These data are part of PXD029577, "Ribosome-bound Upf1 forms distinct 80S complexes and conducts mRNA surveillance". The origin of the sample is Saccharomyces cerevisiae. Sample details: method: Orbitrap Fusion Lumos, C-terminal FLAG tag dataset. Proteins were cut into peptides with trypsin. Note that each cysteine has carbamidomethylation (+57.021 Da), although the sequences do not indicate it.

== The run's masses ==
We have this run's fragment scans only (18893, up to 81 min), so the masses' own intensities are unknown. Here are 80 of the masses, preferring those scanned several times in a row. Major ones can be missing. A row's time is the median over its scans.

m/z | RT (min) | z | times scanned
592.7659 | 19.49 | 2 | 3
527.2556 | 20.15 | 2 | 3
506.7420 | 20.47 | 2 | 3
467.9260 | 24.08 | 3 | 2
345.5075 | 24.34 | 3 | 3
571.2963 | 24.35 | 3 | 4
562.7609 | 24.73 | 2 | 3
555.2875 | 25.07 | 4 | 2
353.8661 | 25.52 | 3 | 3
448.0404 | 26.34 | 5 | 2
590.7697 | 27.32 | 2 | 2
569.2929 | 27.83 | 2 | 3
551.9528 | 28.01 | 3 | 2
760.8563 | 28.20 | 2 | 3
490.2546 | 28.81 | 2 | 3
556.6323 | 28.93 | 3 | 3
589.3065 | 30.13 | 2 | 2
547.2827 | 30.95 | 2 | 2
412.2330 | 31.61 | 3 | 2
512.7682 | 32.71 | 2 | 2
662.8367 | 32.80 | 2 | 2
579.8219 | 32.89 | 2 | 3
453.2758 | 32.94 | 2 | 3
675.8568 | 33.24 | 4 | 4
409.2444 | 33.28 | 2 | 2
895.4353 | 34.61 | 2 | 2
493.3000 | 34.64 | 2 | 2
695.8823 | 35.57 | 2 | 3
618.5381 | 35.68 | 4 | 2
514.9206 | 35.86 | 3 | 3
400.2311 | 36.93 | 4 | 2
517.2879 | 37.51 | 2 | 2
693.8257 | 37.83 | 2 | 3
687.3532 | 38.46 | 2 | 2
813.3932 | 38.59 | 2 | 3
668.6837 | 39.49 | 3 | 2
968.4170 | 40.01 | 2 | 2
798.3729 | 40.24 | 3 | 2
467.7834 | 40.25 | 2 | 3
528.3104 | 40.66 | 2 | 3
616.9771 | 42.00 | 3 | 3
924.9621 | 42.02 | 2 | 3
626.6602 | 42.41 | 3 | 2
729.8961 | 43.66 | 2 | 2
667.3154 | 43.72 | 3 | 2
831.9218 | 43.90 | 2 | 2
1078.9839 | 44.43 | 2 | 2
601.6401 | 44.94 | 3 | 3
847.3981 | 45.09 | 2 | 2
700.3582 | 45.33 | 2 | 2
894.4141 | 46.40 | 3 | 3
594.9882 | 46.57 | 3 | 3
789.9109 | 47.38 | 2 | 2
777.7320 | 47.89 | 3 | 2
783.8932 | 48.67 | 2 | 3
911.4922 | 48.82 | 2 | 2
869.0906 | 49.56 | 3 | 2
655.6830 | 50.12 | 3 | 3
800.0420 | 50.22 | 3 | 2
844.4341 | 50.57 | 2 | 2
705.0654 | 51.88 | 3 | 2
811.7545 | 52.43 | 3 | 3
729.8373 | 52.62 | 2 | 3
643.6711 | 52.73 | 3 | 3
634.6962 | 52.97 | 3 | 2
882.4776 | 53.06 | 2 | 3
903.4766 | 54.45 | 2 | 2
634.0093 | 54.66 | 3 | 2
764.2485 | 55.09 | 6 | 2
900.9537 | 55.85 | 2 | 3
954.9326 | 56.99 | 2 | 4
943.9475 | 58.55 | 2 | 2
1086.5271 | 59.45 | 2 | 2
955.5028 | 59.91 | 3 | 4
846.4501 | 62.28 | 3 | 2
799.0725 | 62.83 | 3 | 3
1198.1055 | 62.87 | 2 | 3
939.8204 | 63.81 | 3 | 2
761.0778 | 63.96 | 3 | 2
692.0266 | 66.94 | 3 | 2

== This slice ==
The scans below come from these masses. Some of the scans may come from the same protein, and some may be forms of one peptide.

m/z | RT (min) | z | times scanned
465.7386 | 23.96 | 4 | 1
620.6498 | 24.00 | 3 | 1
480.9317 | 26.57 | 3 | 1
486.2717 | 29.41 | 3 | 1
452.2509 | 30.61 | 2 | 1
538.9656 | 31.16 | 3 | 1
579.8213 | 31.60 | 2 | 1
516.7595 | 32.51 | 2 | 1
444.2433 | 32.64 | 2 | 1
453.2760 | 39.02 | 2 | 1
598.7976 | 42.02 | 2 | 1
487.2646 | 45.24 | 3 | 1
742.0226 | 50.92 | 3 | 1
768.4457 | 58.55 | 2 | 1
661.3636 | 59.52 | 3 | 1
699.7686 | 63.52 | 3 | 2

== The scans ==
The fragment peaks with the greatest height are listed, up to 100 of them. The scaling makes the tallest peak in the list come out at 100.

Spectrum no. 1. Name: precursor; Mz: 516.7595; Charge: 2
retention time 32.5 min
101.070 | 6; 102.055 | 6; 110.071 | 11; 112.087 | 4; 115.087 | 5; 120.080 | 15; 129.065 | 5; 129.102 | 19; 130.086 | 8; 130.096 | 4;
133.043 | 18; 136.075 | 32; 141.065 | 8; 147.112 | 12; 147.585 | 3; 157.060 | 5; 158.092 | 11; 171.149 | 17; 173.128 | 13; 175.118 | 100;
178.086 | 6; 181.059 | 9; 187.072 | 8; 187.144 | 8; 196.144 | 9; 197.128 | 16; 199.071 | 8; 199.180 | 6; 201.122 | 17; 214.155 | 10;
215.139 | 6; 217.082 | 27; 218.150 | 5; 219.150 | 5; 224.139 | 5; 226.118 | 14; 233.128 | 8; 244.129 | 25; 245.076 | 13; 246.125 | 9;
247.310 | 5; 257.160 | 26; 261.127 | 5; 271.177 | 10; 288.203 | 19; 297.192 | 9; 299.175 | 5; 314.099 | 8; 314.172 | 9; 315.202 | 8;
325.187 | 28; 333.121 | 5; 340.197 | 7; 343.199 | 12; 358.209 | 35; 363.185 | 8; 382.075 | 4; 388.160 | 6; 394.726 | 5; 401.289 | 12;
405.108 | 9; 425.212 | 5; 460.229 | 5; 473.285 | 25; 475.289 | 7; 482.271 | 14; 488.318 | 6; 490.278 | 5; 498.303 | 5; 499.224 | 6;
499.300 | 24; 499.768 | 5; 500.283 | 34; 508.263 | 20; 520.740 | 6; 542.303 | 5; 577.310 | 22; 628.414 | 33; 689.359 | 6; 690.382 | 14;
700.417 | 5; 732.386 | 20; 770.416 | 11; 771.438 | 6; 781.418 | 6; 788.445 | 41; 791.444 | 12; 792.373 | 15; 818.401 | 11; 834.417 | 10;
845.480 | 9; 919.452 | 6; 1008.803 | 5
Assignments: y1 +R = 175.118; y2 +I = 288.203; y3 +L = 401.289; y5 +IN = 628.414; y6 +C = 788.445; y6²⁺ = 394.726; b2 +DE = 245.076; b3 +C = 405.108; y1-NH3 = 158.092; y2-NH3 = 271.177; y4-NH3 = 498.303; a2 = 217.082; imm E = 102.055; imm R-NH3 = 112.087; imm C(cam) = 133.043
What it could be:
- DECINLIR: 99%
From: Exocyst complex component SEC15 (SEC15, P22224)

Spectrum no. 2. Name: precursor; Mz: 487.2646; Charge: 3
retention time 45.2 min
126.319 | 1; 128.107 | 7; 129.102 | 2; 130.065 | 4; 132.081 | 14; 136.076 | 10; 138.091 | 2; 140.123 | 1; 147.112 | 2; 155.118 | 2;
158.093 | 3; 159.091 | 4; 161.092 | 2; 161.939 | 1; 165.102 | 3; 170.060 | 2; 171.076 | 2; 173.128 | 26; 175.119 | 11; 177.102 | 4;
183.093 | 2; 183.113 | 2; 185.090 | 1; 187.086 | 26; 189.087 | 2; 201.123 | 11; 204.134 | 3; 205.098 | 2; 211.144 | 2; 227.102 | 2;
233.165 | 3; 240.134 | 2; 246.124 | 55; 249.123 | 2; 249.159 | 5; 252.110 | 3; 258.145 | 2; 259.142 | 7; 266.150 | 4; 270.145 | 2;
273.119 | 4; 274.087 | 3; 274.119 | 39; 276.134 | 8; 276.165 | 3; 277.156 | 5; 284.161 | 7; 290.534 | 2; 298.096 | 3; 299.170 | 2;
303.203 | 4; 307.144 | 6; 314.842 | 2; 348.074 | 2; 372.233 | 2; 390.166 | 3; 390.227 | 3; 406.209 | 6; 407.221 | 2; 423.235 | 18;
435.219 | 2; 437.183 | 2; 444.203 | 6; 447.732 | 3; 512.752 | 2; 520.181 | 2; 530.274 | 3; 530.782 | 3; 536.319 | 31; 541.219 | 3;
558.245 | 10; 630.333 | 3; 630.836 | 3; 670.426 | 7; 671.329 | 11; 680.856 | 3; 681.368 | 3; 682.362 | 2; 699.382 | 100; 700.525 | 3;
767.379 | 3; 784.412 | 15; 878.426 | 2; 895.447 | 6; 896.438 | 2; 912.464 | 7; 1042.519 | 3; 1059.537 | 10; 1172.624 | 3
Assignments: y1 +K = 147.112; y2 +C = 307.144; y3 +H = 444.203; y4 +N = 558.245; y5 +L = 671.329; y6 +L = 784.412; y7 +Q = 912.464; y8 +F = 1059.537; y8²⁺ = 530.274; y9 +L = 1172.624; y10²⁺ +S = 630.333; y11²⁺ +T = 680.856; b2 +VT = 201.123; y1-H2O = 129.102; y4-NH3 = 541.219; y6-NH3 = 767.379; y7-NH3 = 895.447; y8-NH3 = 1042.519; b2-H2O = 183.113; b3-H2O = 270.145; a2 = 173.128; y10²⁺+i = 630.836
What it could be:
- VTSLFQLLNHCK: 99%
From: DNA mismatch repair protein MSH2 (MSH2, P25847)
Likely interfering peptide: SWYLFTR, charge 2, m/z 486.75; its peaks: y1 = 175.119; b2 = 274.119; y2 = 276.165; y3 = 423.235; b3 = 437.183; y4 = 536.319; y5 = 699.382

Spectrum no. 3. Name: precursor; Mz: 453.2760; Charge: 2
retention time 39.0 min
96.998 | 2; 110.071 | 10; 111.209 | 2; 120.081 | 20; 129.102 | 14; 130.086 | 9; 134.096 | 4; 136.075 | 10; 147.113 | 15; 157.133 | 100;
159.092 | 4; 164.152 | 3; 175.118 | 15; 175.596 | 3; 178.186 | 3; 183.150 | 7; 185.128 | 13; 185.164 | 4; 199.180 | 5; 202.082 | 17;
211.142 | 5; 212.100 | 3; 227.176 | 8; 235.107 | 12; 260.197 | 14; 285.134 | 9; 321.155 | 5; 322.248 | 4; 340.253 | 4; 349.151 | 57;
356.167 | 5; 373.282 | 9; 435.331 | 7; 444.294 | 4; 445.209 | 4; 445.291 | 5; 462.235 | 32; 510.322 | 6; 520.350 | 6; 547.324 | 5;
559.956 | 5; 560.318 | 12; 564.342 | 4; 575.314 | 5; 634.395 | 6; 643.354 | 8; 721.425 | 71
Assignments: y1 +K = 147.113; y2 +I = 260.197; y3 +L = 373.282; y4 +F = 520.350; y5 +N = 634.395; y6 +S = 721.425; b2 +AI = 185.128; y1-H2O = 129.102; y1-NH3 = 130.086; a2 = 157.133; LI-CO internal = 199.180; SN internal = 202.082; LI internal = 227.176; SNF internal = 349.151; ISNF internal = 462.235; imm F = 120.081
What it could be:
- AISNFLIK: 99%
From: Condensin complex subunit 1 (YCS4, Q06156)

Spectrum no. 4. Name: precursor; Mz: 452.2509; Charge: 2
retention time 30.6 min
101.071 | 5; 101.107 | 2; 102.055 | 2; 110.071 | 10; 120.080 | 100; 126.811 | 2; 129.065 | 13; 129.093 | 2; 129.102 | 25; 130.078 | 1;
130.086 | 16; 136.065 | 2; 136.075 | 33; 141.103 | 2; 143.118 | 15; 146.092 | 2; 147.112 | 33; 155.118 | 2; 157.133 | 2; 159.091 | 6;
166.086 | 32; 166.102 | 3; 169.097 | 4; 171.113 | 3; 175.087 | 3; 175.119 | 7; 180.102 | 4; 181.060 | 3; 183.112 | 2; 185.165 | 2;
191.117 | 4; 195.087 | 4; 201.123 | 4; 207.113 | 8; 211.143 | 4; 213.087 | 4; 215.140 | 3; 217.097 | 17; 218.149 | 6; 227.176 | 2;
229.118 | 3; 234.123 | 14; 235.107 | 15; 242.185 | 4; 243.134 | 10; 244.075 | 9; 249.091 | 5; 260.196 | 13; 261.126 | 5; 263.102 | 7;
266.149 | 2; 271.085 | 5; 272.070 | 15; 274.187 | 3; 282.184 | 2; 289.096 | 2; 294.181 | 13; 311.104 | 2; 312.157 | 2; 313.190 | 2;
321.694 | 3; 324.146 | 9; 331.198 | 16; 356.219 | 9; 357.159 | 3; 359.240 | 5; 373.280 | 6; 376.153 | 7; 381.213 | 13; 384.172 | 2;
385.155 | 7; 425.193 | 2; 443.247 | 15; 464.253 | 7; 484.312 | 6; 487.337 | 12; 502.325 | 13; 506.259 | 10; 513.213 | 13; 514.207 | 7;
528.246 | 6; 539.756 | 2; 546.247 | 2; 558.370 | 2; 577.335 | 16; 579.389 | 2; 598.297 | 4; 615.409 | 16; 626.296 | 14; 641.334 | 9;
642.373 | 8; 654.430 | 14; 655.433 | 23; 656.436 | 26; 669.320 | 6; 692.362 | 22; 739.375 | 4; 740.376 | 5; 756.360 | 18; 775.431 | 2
Assignments: y1 +K = 147.112; y2 +L = 260.196; y3 +L = 373.280; y4 +E = 502.325; y5 +I = 615.409; y6 +C = 775.431; b2 +QC = 289.096; y1-H2O = 129.102; y1-NH3 = 130.086; y2-H2O = 242.185; y4-H2O = 484.312; b2-H2O = 271.085; b2-NH3 = 272.070; b3-H2O = 384.172; b3-NH3 = 385.155; b4-H2O = 513.213; b5-H2O = 626.296; b6-H2O = 739.375; a1 = 101.071; p-H2O²⁺ = 443.247; IEL internal = 356.219; imm K = 101.107; imm E = 102.055
What it could be:
- QCIELLK: 99%
From: Exocyst complex component SEC15 (SEC15, P22224)

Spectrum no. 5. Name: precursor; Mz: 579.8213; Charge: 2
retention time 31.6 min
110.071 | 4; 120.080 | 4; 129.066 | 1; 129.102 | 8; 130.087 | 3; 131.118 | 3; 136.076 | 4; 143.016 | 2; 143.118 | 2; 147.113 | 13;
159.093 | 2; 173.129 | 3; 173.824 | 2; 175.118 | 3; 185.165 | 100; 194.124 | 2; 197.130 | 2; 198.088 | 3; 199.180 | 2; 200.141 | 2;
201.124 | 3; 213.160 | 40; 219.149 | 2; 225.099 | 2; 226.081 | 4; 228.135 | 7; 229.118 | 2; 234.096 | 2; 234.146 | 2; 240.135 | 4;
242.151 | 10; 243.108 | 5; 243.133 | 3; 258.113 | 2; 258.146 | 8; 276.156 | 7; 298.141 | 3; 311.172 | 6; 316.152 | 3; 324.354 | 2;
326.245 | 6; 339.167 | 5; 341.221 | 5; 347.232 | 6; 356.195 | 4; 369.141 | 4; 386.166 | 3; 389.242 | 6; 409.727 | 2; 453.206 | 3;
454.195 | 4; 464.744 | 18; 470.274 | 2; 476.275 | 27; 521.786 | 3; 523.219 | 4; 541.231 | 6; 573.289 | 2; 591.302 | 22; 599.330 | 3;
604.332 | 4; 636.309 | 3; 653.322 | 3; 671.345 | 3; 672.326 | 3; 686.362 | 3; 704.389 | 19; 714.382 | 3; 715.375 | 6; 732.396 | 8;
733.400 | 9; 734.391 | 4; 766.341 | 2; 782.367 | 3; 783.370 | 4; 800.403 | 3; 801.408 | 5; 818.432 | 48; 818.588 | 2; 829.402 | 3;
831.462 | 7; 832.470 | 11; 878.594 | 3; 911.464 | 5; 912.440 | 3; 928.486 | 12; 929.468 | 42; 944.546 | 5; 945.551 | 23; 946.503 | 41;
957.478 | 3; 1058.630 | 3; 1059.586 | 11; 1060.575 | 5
Assignments: y1 +K = 147.113; y2 +E = 276.156; y3 +L = 389.242; y4 +S = 476.275; y5 +D = 591.302; y6 +L = 704.389; y7 +N = 818.432; y9 +LQ = 1059.586; b2 +VL = 213.160; b3 +Q = 341.221; y1-H2O = 129.102; y1-NH3 = 130.087; y2-H2O = 258.146; y5-H2O = 573.289; y7-NH3 = 801.408; y8-H2O = 928.486; y8-NH3 = 929.468; y8-H2O²⁺ = 464.744; a2 = 185.165; SL-CO internal = 173.129; NL-CO internal = 200.141; SL internal = 201.124; NL internal = 228.135; LD internal = 229.118; LQ internal = 242.151; QN internal = 243.108; LE internal = 243.133; LDS-H2O internal = 298.141; LDS internal = 316.152; LQN internal = 356.195
What it could be:
- VLQNLDSLEK: 99%
From: Exocyst complex component SEC15 (SEC15, P22224)
Likely interfering peptide: VILVQEQLSK, charge 2, m/z 578.85; its peaks: y2 = 234.146; b3 = 326.245; y3 = 347.232; y5 = 604.332; y6 = 732.396; y7 = 831.462; y8 = 944.546

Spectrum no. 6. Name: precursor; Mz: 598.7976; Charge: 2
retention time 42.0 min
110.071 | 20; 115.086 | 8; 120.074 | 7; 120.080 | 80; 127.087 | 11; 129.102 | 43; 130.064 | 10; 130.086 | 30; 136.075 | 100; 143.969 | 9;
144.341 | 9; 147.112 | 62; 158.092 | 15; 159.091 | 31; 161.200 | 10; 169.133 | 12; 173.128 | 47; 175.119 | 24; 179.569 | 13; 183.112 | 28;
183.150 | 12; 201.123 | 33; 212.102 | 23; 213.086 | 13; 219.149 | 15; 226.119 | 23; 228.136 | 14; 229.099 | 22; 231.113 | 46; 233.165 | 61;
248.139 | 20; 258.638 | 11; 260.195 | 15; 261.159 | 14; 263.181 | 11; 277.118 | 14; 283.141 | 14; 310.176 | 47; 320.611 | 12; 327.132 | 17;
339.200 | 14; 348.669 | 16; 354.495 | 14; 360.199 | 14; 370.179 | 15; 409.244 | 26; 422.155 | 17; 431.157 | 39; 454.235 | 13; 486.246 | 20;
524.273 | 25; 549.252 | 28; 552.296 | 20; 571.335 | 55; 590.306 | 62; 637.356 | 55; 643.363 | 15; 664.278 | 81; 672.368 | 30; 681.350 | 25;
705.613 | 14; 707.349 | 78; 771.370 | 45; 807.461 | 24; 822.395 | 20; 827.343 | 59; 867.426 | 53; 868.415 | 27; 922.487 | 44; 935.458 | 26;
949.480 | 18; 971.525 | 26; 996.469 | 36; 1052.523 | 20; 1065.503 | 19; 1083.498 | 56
Assignments: y1 +K = 147.112; y2 +L = 260.195; y4 +EY = 552.296; y5 +E = 681.350; y6 +W = 867.426; y7 +E = 996.469; y8 +S = 1083.498; b2 +LS = 201.123; y1-H2O = 129.102; y1-NH3 = 130.086; y8-H2O = 1065.503; b2-H2O = 183.112; a2 = 173.128; EEY internal = 422.155; imm Y = 136.075; imm W = 159.091
What it could be:
- LSEWEEYLK: 99%
From: Condensin complex subunit 1 (YCS4, Q06156)

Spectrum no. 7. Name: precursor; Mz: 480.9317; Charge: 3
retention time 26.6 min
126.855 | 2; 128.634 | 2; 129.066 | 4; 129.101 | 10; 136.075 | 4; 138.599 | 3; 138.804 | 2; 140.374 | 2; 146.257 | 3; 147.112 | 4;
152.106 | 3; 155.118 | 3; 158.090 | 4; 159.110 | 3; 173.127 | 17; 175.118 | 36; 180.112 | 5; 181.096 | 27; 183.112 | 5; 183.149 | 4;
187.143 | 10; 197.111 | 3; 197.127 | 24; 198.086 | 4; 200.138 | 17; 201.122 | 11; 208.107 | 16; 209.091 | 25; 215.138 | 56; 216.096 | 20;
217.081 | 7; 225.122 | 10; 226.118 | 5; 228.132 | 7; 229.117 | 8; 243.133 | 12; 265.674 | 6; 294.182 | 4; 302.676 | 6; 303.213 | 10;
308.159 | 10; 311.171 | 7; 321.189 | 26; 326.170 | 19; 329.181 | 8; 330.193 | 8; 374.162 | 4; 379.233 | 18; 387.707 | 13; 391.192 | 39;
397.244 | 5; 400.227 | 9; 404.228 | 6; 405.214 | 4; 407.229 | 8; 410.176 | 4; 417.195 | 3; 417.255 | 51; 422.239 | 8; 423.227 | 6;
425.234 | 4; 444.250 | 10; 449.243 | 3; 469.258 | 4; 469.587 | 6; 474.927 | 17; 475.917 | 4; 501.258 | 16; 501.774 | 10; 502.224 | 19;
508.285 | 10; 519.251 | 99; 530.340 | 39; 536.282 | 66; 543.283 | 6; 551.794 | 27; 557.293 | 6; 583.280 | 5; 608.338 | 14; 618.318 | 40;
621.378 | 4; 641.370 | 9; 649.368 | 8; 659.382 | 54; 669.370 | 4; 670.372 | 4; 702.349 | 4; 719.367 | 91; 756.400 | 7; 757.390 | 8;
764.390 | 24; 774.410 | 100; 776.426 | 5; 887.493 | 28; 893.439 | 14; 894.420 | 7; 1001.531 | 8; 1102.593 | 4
Assignments: y1 +R = 175.118; y2 +K = 303.213; y3 +N = 417.255; y4 +I = 530.340; y4²⁺ = 265.674; y5 +E = 659.382; y5²⁺ = 330.193; y6 +D = 774.410; y6²⁺ = 387.707; y7 +I = 887.493; y7²⁺ = 444.250; y8 +N = 1001.531; y9²⁺ +T = 551.794; y10²⁺ +L = 608.338; b2 +QP = 226.118; y1-NH3 = 158.090; y3-NH3 = 400.227; y5-H2O = 641.370; y6-H2O = 756.400; y9-NH3²⁺ = 543.283; b2-H2O = 208.107; b2-NH3 = 209.091; b3-H2O = 321.189; b4-H2O = 422.239; b4-NH3 = 423.227; b5-H2O = 536.282; b6-H2O = 649.368; b7-H2O = 764.390; b8-H2O = 893.439; b8-NH3 = 894.420; p-H2O³⁺ = 474.927; LT-CO internal = 187.143; LT-H2O internal = 197.127; TN-H2O internal = 198.086; NI-CO internal = 200.138; ID-CO internal = 201.122; LT internal = 215.138; TN internal = 216.096; EI-H2O internal = 225.122; NI internal = 228.132; ID internal = 229.117; EI internal = 243.133; LTN-H2O internal = 311.171; LTN internal = 329.181
What it could be:
- QPLTNIDEINKR: 99%
From: DNA mismatch repair protein MSH2 (MSH2, P25847)

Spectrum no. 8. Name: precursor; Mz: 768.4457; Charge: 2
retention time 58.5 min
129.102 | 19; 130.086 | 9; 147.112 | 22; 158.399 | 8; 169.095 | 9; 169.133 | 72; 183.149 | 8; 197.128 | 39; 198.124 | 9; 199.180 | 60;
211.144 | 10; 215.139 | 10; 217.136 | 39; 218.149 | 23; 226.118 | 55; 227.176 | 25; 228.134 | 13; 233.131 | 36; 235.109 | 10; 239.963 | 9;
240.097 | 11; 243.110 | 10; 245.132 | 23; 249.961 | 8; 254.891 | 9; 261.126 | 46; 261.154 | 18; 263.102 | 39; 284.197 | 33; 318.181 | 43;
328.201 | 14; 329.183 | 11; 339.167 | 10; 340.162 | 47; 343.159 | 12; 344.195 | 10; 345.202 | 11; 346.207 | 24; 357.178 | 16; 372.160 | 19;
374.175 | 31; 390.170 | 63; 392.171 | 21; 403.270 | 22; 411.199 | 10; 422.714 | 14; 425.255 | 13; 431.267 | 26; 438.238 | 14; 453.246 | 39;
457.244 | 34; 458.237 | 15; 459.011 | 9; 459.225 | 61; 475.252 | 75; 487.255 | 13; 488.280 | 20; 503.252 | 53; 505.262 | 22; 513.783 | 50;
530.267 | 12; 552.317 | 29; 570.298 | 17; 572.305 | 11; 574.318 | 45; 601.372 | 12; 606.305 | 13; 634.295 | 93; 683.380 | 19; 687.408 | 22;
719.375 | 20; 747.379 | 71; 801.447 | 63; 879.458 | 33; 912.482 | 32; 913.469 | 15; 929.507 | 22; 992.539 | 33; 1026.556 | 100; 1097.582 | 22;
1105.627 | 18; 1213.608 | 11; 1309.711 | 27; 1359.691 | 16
Assignments: y1 +K = 147.112; y2 +N = 261.154; y4 +NL = 488.280; y5 +I = 601.372; y7 +YD = 879.458; y8 +L = 992.539; y9 +L = 1105.627; y11 +GF = 1309.711; b2 +IL = 227.176; b3 +G = 284.197; b4 +F = 431.267; y1-H2O = 129.102; y1-NH3 = 130.086; a2 = 199.180; a4 = 403.270
What it could be:
- ILGFLLYDINLNK: 90%
From: Exocyst complex component SEC15 (SEC15, P22224)

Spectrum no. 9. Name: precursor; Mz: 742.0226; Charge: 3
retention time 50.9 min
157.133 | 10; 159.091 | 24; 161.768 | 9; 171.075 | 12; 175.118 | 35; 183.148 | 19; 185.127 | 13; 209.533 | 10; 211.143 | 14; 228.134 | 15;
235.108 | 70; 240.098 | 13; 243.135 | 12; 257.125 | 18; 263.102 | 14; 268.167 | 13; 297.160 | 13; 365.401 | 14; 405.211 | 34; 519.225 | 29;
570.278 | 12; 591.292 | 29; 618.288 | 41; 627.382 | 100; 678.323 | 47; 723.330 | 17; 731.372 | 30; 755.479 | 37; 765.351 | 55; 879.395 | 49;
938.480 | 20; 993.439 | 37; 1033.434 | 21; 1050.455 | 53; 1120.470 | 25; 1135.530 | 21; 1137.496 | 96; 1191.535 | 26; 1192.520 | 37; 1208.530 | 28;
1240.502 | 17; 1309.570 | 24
Assignments: y1 +R = 175.118; y3 +TE = 405.211; y4 +W = 591.292; y5 +S = 678.323; y6 +S = 765.351; y7 +N = 879.395; y8 +N = 993.439; y9 +G = 1050.455; y10 +S = 1137.496; y11 +A = 1208.530; y12 +T = 1309.570; b2 +DF = 263.102; b4 +QQ = 519.225; b5 +V = 618.288; b6 +L = 731.372; y9-NH3 = 1033.434; y10-NH3 = 1120.470; a2 = 235.108; LA-CO internal = 157.133; LA internal = 185.127; QV internal = 228.134; QQ internal = 257.125; imm W = 159.091
What it could be:
- DFQQVLLATASGNNSSWTER: 99%
From: Exocyst complex component SEC15 (SEC15, P22224)

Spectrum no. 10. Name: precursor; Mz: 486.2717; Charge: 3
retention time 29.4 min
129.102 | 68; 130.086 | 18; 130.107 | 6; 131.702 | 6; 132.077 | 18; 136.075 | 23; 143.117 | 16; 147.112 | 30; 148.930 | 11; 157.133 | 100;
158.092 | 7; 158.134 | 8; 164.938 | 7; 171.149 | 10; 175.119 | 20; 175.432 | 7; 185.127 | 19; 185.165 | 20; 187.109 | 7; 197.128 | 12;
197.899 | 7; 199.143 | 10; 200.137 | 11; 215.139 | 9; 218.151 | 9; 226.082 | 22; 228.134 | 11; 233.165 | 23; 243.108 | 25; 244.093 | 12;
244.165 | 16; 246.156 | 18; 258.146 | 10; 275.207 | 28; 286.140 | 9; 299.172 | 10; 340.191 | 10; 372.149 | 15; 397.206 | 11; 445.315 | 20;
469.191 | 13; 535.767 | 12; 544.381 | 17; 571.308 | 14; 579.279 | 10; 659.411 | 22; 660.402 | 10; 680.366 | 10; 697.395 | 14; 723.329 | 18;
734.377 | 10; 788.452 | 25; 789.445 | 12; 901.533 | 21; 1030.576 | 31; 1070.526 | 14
Assignments: y1 +K = 147.112; y2 +K = 275.207; y4 +AV = 445.315; y5 +V = 544.381; y6 +D = 659.411; y7 +E = 788.452; y8 +L = 901.533; y9 +E = 1030.576; b2 +AI = 185.127; b3 +N = 299.172; y1-H2O = 129.102; y1-NH3 = 130.086; y10-NH3²⁺ = 571.308; a2 = 157.133; DVA internal = 286.140; NQE internal = 372.149; y1-H2O+i = 130.107; a2+i = 158.134
What it could be:
- AINQELEDVAVKK: 99%
From: Condensin complex subunit 1 (YCS4, Q06156)

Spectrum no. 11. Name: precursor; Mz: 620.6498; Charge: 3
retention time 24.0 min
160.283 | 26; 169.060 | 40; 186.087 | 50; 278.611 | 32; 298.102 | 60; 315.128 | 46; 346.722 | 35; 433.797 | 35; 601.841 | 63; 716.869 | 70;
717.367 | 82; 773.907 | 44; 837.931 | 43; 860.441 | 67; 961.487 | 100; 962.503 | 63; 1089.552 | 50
Assignments: y7 = 860.441; y8 +T = 961.487; y10²⁺ +LK = 601.841; y12²⁺ +DD = 716.869; y14²⁺ +EL = 837.931; b2 +AN = 186.087; b3 +E = 315.128; b2-NH3 = 169.060; b3-NH3 = 298.102; y12²⁺+i = 717.367
What it could be:
- ANELDDLKTNNEDLKK: 90%
From: DNA mismatch repair protein MSH2 (MSH2, P25847)

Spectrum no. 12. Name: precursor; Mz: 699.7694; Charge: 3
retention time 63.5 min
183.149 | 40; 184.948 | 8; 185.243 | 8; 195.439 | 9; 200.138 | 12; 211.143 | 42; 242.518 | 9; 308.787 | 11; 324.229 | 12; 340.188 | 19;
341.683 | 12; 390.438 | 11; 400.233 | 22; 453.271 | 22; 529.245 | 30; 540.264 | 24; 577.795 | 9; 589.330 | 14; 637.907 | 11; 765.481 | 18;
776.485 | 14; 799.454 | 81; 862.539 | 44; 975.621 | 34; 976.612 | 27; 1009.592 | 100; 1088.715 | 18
Assignments: y5 = 589.330; y7 +PI = 799.454; y7²⁺ = 400.233; y9 +PL = 1009.592; b2 +AK = 200.138; b8 = 862.539; b9 +L = 975.621; b10 +I = 1088.715; PL-CO internal = 183.149; PL internal = 211.143; PLI internal = 324.229; PIE internal = 340.188; IPIE internal = 453.271; PIVDD internal = 540.264
What it could be:
- AKPLIPIELIPLPIVDDLK: 90%
From: Protein ECM25 (ECM25, P32525)

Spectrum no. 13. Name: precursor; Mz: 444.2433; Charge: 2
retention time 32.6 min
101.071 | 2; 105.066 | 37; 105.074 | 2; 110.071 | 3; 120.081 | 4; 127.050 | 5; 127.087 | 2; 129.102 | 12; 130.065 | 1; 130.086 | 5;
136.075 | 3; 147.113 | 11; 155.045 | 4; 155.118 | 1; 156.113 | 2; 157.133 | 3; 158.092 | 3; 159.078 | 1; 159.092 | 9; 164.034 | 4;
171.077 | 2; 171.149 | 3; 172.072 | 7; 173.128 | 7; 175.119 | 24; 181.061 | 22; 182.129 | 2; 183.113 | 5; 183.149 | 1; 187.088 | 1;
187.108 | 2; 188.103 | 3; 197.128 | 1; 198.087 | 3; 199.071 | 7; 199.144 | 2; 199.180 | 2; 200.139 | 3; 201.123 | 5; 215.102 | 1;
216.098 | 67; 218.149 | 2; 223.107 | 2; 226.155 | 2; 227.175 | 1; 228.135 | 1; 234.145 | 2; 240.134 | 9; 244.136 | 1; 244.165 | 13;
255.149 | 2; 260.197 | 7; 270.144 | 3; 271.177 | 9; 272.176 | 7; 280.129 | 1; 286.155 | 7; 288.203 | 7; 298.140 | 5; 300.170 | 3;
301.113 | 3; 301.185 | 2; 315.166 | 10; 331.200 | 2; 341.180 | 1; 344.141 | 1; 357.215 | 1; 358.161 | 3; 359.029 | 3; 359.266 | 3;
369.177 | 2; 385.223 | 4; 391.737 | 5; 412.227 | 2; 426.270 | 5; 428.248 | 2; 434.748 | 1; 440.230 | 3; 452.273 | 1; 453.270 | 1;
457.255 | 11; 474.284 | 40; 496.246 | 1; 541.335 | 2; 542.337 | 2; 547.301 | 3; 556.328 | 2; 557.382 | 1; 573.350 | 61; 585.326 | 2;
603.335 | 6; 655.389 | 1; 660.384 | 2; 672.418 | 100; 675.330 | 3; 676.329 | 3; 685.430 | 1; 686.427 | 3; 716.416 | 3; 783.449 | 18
Assignments: y1 +K = 147.113; y2 +L = 260.197; y3 +V = 359.266; y5 +ED = 603.335; y6 +L = 716.416; b2 +GN = 172.072; y1-H2O = 129.102; y1-NH3 = 130.086; y5-H2O = 585.326; b2-NH3 = 155.045
What it could be:
- GNLEDVLK: 90%
From: DNA mismatch repair protein MSH2 (MSH2, P25847)

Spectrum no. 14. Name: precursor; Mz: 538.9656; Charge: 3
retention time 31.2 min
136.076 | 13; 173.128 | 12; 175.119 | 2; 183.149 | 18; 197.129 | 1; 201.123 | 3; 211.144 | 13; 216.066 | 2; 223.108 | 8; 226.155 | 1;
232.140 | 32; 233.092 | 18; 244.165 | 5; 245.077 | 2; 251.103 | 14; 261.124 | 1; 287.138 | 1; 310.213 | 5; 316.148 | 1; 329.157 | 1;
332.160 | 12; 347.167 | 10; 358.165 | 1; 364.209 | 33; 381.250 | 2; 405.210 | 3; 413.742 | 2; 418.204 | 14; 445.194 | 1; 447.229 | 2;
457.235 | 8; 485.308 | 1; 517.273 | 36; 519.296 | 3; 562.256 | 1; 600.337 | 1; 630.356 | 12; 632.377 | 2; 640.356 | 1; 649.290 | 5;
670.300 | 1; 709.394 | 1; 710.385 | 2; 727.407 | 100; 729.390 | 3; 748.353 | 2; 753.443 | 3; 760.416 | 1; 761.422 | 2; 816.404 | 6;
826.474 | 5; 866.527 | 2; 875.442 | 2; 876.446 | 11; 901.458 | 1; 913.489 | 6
Assignments: y1 +R = 175.119; y4 +GQS = 447.229; y5 +D = 562.256; y6 +S = 649.290; y7 +V = 748.353; b5 = 640.356; b6 +I = 753.443; b7 +I = 866.527
What it could be:
- ICRPLIIVSDGQSR isolated at M+1: 90%
From: DNA-directed RNA polymerase III subunit RPC2 (RET1, P22276)

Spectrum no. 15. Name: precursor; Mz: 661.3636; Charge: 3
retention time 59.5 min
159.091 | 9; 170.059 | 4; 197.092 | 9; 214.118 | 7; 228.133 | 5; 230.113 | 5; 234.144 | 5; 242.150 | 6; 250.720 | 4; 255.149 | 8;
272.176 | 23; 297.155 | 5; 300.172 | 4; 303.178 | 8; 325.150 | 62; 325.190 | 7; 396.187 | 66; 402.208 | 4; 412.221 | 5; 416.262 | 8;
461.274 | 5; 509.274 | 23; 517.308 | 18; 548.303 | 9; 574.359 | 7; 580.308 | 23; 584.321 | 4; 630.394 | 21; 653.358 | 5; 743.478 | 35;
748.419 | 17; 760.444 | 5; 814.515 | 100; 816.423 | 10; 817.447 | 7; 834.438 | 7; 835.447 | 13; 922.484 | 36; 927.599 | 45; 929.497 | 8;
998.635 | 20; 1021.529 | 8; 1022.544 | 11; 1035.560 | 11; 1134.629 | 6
Assignments: y2 +SK = 234.144; y4 +NL = 461.274; y5 +S = 548.303; y7 +SL = 748.419; y8 +S = 835.447; y9 +S = 922.484; y10 +I = 1035.560; b2 +LQ = 242.150; b7 = 834.438; y8-H2O = 817.447; b3-H2O = 325.190; b6-H2O = 653.358; b7-H2O = 816.423; b8-H2O = 929.497
What it could be:
- LQTQLSYLISSSLSNLSK: 99%
From: Condensin complex subunit 1 (YCS4, Q06156)

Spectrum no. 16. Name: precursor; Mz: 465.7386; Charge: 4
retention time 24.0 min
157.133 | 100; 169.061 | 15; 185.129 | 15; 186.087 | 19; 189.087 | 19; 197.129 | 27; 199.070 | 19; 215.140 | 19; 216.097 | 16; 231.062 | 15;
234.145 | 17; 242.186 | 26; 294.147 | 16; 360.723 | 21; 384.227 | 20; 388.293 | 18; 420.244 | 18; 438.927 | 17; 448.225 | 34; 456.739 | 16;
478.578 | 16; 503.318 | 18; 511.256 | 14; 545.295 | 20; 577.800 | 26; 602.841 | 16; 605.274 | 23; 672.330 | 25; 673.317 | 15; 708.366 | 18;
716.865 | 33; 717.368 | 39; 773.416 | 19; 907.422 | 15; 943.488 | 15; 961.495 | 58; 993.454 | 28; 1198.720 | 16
Same neutral mass as scan 11, at another charge and at about the same time. Shared peaks include scan 11's b2, y8 and y12²⁺.
Assignments: y3 +LKK = 388.293; y4 +D = 503.318; y8 = 961.495; y9²⁺ +K = 545.295; y12²⁺ +DDL = 716.865; y13²⁺ +L = 773.416; b2 +AN = 186.087; y8-H2O = 943.488; b2-NH3 = 169.061; y12²⁺+i = 717.368
What it could be:
- ANELDDLKTNNEDLKK: 90%
From: DNA mismatch repair protein MSH2 (MSH2, P25847)

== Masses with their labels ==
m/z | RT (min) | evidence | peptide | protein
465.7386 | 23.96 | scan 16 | ANELDDLKTNNEDLKK | MSH2
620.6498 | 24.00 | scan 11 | ANELDDLKTNNEDLKK | MSH2
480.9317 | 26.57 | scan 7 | QPLTNIDEINKR | MSH2
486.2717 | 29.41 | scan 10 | AINQELEDVAVKK | YCS4
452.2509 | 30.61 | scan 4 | QCIELLK | SEC15
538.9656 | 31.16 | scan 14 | ICRPLIIVSDGQSR isolated at M+1 | RET1
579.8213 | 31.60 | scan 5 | VLQNLDSLEK | SEC15
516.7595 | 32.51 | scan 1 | DECINLIR | SEC15
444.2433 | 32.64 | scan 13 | GNLEDVLK | MSH2
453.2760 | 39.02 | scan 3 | AISNFLIK | YCS4
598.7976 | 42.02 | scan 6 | LSEWEEYLK | YCS4
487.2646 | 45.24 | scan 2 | VTSLFQLLNHCK | MSH2
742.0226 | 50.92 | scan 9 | DFQQVLLATASGNNSSWTER | SEC15
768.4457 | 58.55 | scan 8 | ILGFLLYDINLNK | SEC15
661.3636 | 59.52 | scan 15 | LQTQLSYLISSSLSNLSK | YCS4
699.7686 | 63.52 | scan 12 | AKPLIPIELIPLPIVDDLK | ECM25

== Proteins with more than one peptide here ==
- Scans 1, 4, 5, 8 and 9: 5 peptides of Exocyst complex component SEC15 (SEC15, P22224). These scans cover residues 12-31, 194-203, 233-240, 399-411 and 827-833 of its 910 residues.
- Scans 2, 7, 11, 13 and 16: 4 peptides of DNA mismatch repair protein MSH2 (MSH2, P25847). These scans cover residues 335-346, 360-371, 410-417 and 876-891 of its 964 residues.
- Scans 3, 6, 10 and 15: 4 peptides of Condensin complex subunit 1 (YCS4, Q06156). These scans cover residues 69-86, 293-300, 441-449 and 762-774 of its 1176 residues.